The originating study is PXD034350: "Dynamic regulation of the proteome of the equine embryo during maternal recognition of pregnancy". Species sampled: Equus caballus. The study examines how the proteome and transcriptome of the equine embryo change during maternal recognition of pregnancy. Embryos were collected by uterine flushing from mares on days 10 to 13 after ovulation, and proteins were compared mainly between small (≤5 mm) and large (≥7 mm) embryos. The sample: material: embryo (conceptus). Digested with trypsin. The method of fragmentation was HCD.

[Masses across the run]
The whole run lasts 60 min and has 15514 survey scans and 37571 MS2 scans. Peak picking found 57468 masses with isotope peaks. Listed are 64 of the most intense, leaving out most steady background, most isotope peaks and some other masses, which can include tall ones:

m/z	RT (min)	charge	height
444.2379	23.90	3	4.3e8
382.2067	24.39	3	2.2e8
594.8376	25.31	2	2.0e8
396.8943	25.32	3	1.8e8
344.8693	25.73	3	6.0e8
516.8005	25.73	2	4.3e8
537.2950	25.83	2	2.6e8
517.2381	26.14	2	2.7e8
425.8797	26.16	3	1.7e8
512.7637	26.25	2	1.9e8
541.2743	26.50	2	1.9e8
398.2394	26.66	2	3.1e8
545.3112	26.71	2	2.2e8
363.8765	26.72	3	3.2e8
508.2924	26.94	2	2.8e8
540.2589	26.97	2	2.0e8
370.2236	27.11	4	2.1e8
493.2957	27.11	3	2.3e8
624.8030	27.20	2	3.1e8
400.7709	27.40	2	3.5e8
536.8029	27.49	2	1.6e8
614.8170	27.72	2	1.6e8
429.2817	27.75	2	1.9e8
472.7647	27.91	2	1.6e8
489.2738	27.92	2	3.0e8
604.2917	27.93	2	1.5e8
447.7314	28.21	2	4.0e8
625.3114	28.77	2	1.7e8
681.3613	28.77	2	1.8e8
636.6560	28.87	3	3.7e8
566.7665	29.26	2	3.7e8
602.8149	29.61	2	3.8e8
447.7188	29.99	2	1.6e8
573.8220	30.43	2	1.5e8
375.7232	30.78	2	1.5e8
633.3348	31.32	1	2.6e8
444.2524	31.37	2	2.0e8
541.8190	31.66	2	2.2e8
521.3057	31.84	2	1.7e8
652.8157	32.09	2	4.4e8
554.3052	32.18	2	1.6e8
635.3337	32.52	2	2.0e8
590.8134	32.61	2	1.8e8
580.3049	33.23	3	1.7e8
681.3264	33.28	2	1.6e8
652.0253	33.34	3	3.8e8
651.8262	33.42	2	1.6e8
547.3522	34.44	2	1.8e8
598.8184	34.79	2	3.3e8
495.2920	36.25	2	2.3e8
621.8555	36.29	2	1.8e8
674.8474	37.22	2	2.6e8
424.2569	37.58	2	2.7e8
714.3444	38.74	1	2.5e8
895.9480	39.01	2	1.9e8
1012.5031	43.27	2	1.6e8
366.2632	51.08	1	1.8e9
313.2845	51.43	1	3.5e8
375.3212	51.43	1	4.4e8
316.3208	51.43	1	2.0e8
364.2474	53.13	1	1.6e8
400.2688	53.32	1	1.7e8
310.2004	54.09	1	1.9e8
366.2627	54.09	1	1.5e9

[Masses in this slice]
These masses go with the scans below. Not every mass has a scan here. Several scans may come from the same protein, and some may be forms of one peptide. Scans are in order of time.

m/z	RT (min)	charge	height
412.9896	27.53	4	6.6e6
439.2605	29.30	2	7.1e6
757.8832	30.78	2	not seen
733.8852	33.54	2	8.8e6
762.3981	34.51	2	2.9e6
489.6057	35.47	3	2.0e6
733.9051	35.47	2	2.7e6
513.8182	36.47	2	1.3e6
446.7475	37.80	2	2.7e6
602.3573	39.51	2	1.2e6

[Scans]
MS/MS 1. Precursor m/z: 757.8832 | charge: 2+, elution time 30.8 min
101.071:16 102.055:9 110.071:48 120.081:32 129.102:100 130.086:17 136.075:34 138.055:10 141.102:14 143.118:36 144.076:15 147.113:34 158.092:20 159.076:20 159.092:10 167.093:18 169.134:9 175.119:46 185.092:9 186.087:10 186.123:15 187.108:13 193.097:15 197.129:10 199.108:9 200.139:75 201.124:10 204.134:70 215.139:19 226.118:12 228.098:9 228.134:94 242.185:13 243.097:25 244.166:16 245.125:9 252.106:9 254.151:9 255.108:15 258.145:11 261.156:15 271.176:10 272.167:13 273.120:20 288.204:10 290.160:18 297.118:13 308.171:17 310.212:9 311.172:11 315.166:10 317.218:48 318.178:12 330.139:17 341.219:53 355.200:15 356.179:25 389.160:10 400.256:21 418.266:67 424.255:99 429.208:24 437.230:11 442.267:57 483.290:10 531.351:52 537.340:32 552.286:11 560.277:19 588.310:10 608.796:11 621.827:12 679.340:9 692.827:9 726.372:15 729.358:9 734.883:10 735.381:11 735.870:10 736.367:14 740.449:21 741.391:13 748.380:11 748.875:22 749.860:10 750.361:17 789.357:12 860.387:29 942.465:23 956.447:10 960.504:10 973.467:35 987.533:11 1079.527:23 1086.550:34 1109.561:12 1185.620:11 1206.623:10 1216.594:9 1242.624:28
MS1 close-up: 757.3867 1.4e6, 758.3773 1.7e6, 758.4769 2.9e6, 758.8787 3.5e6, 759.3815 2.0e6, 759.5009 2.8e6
Peaks accounted for: y1 at 175.119, y5 at 560.277, y7 at 789.357, y8 at 860.387, y9 at 973.467, y10 at 1086.550, y11 at 1185.620, y12 at 1242.624, y12++ at 621.827, b2 at 273.120, b3 at 330.139, b4 at 429.208, y1-NH3 at 158.092, y9-NH3 at 956.447, b2-H2O at 255.108, a1 at 144.076, a2 at 245.125, precursor-H2O++ at 748.875, imm E at 102.055
Possible sequences:
1) (cam)-NTGVILANDANAER 70%
Source protein: Nucleolar protein 1 (NOP2, F6S2Y2), if the peptide is right

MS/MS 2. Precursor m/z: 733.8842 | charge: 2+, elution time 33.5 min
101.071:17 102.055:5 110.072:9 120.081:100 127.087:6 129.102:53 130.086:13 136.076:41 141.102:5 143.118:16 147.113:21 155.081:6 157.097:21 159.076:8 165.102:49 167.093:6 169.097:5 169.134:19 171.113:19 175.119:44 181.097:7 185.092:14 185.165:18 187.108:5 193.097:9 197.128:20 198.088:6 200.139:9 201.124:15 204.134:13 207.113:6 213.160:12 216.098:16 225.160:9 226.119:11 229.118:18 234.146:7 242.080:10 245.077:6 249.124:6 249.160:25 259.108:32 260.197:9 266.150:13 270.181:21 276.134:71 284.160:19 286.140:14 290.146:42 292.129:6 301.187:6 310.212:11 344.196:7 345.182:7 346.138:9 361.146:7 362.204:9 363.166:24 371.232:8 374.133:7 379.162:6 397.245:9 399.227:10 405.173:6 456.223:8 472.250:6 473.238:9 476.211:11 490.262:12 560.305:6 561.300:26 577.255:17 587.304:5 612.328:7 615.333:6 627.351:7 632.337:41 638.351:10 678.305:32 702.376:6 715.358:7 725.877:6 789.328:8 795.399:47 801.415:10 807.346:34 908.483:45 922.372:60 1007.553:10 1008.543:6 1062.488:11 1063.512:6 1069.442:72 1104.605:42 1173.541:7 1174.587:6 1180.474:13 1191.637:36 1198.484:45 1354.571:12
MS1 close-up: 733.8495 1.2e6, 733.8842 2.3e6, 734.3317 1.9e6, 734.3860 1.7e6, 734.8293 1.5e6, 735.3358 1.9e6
Peaks accounted for: y1 at 147.113, y2 at 234.146, y3 at 362.204, y4 at 490.262, y5 at 561.300, y6 at 632.337, y7 at 795.399, y8 at 908.483, y9 at 1007.553, y10 at 1104.605, y11 at 1191.637, b2 at 276.134, b3 at 363.166, y1-H2O at 129.102, y1-NH3 at 130.086, y3-H2O at 344.196, y4-H2O at 472.250, y4-NH3 at 473.238, b2-NH3 at 259.108, b3-NH3 at 346.138, internal-SPV-H2O at 266.150, internal-SPV at 284.160, internal-PVL at 310.212, internal-SPVL at 397.245, imm Q at 101.071, imm F at 120.081, imm Y at 136.076
Possible sequences:
1) FQSPVLYAAQQSK 99%
Source protein: Beta-mannosidase (MANBA, A0A9L0TSA5)

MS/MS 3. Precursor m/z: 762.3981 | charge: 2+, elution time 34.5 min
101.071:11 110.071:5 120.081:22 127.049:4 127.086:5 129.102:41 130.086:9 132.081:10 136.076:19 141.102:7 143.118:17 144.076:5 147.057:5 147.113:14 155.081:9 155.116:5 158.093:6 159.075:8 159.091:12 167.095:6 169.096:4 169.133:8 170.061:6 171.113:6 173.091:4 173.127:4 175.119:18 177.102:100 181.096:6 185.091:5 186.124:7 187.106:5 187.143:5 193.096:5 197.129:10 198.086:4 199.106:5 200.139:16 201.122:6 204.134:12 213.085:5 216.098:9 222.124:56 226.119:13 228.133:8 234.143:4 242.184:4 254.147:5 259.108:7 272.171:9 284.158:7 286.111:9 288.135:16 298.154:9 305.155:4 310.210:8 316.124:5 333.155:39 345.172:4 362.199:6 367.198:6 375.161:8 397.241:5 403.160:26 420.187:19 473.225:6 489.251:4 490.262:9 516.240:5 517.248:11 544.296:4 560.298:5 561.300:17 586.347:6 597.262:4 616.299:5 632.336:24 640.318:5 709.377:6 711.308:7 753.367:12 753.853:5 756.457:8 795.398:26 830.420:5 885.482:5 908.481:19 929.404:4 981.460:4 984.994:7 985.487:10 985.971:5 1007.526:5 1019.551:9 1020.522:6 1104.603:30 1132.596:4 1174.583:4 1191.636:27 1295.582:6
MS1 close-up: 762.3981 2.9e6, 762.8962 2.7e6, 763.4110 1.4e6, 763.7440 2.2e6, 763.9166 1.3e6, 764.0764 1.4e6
Compared with scan 2, this peptide measures about 57.03 Da heavier. The peaks in common include scan 2's y3, y4, y5, y6, y7, y8, y10 and y11. Moved by the same mass: scan 2's b2 to 333.155, b3 to 420.187.
Peaks accounted for: y1 at 147.113, y2 at 234.143, y3 at 362.199, y4 at 490.262, y5 at 561.300, y6 at 632.336, y7 at 795.398, y8 at 908.481, y10 at 1104.603, y11 at 1191.636, b2 at 333.155, b3 at 420.187, y1-H2O at 129.102, y1-NH3 at 130.086, y3-NH3 at 345.172, y10-NH3++ at 544.296, b3-NH3 at 403.160, a1 at 177.102, internal-PV-CO at 169.133, internal-SP at 185.091, internal-PV at 197.129, internal-QS-H2O at 198.086, internal-QS at 216.098, internal-SPV at 284.158, internal-PVL at 310.210, internal-SPVL at 397.241, imm Q at 101.071, imm F at 120.081, imm Y at 136.076
Possible sequences:
1) (cam)-FQSPVLYAAQQSK 70%
Source protein: Beta-mannosidase (MANBA, A0A9L0TSA5), if the peptide is right

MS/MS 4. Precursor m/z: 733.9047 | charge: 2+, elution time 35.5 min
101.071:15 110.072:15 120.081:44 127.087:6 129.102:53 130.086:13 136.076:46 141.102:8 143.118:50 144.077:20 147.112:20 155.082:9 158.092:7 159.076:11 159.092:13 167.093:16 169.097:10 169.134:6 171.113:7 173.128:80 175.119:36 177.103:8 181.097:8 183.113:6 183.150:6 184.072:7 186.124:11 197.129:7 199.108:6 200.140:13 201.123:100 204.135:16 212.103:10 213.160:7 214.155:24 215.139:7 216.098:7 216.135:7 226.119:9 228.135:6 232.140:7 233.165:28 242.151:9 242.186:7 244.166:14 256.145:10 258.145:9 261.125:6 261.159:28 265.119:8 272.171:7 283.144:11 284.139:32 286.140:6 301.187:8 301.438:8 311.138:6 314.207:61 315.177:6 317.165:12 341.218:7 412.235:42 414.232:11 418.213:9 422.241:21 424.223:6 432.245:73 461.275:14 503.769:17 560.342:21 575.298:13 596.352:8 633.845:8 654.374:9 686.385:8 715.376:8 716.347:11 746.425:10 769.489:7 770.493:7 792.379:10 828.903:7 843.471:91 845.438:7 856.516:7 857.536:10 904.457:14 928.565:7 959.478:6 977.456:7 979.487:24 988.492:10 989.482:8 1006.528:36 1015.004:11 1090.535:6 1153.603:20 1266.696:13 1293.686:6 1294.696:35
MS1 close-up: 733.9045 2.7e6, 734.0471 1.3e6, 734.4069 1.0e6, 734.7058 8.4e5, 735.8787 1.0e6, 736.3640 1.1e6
Peaks accounted for: y1 at 147.112, y4 at 432.245, y5 at 560.342, y6 at 746.425, y7 at 843.471, y7++ at 422.241, y8 at 1006.528, y8++ at 503.769, y9 at 1153.603, y10 at 1266.696, y10++ at 633.845, b2 at 201.123, b3 at 314.207, b4 at 461.275, y1-H2O at 129.102, y1-NH3 at 130.086, y2-H2O at 216.135, y4-H2O at 414.232, b2-H2O at 183.113, a2 at 173.128, internal-PT-CO at 171.113, internal-PT-H2O at 181.097, internal-PT at 199.108, internal-VL at 213.160, internal-LF-CO at 233.165, internal-PW-CO at 256.145, internal-YP at 261.125, internal-LF at 261.159, internal-FY-CO at 283.144, internal-PW at 284.139, internal-PTS at 286.140, internal-FY at 311.138, internal-PWK at 412.235, internal-LFY at 424.223, internal-YPWK at 575.298, imm F at 120.081, imm Y at 136.076, imm W at 159.092
Possible sequences:
1) TVLFYPWKPTSK 99%
Source protein: Beta-mannosidase (MANBA, A0A9L0TSA5)

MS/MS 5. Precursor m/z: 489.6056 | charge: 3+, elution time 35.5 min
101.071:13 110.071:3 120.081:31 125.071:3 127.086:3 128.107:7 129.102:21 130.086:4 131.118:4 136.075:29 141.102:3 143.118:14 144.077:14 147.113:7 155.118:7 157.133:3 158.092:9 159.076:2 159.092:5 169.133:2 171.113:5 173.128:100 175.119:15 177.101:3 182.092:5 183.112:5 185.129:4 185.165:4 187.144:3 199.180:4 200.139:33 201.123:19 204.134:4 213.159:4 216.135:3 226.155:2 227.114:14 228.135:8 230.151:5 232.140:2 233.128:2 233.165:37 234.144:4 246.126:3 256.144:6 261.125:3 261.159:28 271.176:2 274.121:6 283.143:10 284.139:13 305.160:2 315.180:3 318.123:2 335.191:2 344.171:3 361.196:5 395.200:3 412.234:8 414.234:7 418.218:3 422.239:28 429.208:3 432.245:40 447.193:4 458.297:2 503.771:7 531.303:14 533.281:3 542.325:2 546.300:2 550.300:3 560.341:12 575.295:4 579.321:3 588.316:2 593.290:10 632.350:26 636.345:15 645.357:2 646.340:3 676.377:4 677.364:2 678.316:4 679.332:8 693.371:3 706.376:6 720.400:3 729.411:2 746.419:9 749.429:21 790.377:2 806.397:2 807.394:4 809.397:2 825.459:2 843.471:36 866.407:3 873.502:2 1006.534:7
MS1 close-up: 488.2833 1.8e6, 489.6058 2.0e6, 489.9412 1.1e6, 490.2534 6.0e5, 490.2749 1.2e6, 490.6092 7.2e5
The same neutral mass as scan 4, in a different charge state and at about the same time. Shared peaks include that scan's y1, y4, y5, y6, y7, y7++, y8 and y8++.
Peaks accounted for: y1 at 147.113, y2 at 234.144, y3 at 335.191, y4 at 432.245, y5 at 560.341, y6 at 746.419, y7 at 843.471, y7++ at 422.239, y8 at 1006.534, y8++ at 503.771, b2 at 201.123, y1-H2O at 129.102, y1-NH3 at 130.086, y2-H2O at 216.135, y3-H2O++ at 159.092, y4-H2O at 414.234, y5-H2O at 542.325, y7-H2O at 825.459, b2-H2O at 183.112, a2 at 173.128, internal-VL-CO at 185.165, internal-VL at 213.159, internal-KP at 226.155, internal-YP-CO at 233.128, internal-LF-CO at 233.165, internal-PW-CO at 256.144, internal-YP at 261.125, internal-LF at 261.159, internal-PW at 284.139, internal-WK at 315.180, internal-PWK at 412.234, internal-YPWK at 575.295, imm F at 120.081, imm Y at 136.075
Possible sequences:
1) TVLFYPWKPTSK 99%
Source protein: Beta-mannosidase (MANBA, A0A9L0TSA5)

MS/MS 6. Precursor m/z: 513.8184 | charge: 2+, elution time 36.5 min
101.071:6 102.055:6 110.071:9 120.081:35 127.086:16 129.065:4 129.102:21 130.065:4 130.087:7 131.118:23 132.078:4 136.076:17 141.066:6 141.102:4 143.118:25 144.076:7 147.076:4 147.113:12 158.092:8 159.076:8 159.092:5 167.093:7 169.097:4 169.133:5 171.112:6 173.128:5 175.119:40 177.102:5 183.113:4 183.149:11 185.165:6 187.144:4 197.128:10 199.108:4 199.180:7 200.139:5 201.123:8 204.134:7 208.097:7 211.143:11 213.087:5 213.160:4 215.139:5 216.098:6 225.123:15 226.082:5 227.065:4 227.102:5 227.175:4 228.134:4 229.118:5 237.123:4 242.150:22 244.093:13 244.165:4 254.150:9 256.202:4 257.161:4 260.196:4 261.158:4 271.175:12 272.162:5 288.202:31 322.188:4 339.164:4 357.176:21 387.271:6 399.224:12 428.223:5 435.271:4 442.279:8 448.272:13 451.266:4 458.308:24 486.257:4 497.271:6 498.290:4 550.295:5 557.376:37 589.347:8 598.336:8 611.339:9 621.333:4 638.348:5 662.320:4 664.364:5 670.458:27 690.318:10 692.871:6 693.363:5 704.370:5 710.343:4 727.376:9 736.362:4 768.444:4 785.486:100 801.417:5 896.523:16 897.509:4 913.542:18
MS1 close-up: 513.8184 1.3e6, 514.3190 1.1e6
Peaks accounted for: y1 at 175.119, y2 at 288.202, y3 at 387.271, y4 at 458.308, y5 at 557.376, y6 at 670.458, y7 at 785.486, y8 at 913.542, b2 at 242.150, b3 at 357.176, y1-NH3 at 158.092, y2-NH3 at 271.175, y8-NH3 at 896.523, y8-H2O++ at 448.272, b2-NH3 at 225.123, b3-H2O at 339.164, internal-DIVA at 399.224, imm Q at 101.071
Possible sequences:
1) IQDIVAVLR 99%
Source protein: Nucleolar protein 1 (NOP2, F6S2Y2)

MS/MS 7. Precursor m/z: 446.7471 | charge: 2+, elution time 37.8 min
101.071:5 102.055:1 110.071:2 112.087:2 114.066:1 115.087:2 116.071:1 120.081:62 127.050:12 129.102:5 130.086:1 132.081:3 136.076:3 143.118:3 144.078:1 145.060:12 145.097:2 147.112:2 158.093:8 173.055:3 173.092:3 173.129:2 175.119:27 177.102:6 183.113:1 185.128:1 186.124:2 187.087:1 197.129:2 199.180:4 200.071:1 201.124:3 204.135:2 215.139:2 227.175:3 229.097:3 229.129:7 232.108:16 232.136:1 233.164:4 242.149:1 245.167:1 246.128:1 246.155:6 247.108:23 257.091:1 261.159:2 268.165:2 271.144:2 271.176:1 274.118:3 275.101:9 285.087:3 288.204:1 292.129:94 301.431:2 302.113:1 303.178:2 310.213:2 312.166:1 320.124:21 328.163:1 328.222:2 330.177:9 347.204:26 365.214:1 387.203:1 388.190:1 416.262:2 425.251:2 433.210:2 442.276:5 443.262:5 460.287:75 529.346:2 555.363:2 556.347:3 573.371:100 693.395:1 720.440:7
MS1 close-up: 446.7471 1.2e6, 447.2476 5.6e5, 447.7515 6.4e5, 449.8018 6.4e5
Peaks accounted for: y1 at 175.119, y2 at 246.155, y3 at 347.204, y4 at 460.287, y5 at 573.371, y6 at 720.440, b1 at 173.055, b2 at 320.124, b3 at 433.210, y1-NH3 at 158.093, y2-NH3 at 229.129, y3-NH3 at 330.177, y4-H2O at 442.276, y4-NH3 at 443.262, y5-H2O at 555.363, y5-NH3 at 556.347, b2-H2O at 302.113, a1 at 145.060, a2 at 292.129, internal-TA-CO at 145.097, internal-TA at 173.092, internal-LT-H2O at 197.129, internal-LL-CO at 199.180, internal-LT at 215.139, internal-LL at 227.175, internal-FL-CO at 233.164, internal-FL at 261.159, internal-LLT-H2O at 310.213, internal-LLT at 328.222, imm R-NH3 at 112.087, imm F at 120.081
Possible sequences:
1) (cam)-DFLLTAR 55%
2) D(cam)FLLTAR 35%
Source protein: Large ribosomal subunit protein eL38 (RPL38, A0A9L0RY69)

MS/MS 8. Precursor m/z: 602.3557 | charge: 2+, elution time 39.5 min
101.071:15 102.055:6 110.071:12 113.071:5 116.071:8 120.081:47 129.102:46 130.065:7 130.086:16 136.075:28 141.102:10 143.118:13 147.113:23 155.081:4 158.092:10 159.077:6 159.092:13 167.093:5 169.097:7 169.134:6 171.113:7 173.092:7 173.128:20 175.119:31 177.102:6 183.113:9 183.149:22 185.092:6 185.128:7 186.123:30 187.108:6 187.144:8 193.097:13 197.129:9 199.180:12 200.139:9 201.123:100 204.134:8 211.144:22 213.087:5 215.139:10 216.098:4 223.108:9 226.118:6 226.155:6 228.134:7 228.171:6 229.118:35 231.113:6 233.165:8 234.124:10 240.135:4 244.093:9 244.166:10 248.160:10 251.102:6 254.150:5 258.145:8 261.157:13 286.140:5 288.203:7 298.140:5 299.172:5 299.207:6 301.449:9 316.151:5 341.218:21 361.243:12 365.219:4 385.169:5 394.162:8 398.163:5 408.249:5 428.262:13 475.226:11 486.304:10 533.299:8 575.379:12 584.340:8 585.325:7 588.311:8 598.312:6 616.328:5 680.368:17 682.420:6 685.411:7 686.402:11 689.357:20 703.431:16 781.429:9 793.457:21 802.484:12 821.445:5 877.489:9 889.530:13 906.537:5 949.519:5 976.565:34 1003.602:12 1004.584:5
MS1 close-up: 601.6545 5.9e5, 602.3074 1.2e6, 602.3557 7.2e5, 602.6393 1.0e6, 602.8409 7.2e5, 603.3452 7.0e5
Peaks accounted for: y1 at 175.119, y5 at 533.299, y6 at 680.368, y7 at 793.457, y8 at 906.537, y9 at 1003.602, b2 at 201.123, y1-NH3 at 158.092, y8-NH3 at 889.530, b2-H2O at 183.113, a2 at 173.128, imm F at 120.081
Possible sequences:
1) TVPLLFASTVR 99%
Source protein: Arachidonate--CoA ligase (SLC27A4, A0A9L0RBB4)

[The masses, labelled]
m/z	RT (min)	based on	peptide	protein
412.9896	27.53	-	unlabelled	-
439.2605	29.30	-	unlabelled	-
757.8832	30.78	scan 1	(cam)-NTGVILANDANAER (uncertain)	NOP2, if the peptide is right
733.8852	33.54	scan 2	FQSPVLYAAQQSK	MANBA
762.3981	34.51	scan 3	(cam)-FQSPVLYAAQQSK (uncertain)	MANBA, if the peptide is right
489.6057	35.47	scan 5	TVLFYPWKPTSK	MANBA
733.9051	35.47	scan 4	TVLFYPWKPTSK	MANBA
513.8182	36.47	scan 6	IQDIVAVLR	NOP2
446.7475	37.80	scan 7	(cam)-DFLLTAR (site uncertain)	RPL38
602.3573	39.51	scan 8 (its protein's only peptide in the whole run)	TVPLLFASTVR	SLC27A4 (rests on one peptide)

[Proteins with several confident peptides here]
- Scans 2, 4 and 5: 2 peptides of Beta-mannosidase (MANBA, A0A9L0TSA5). These scans cover residues 144-156 and 856-867 of its 883 residues. Scan 3 may belong here too.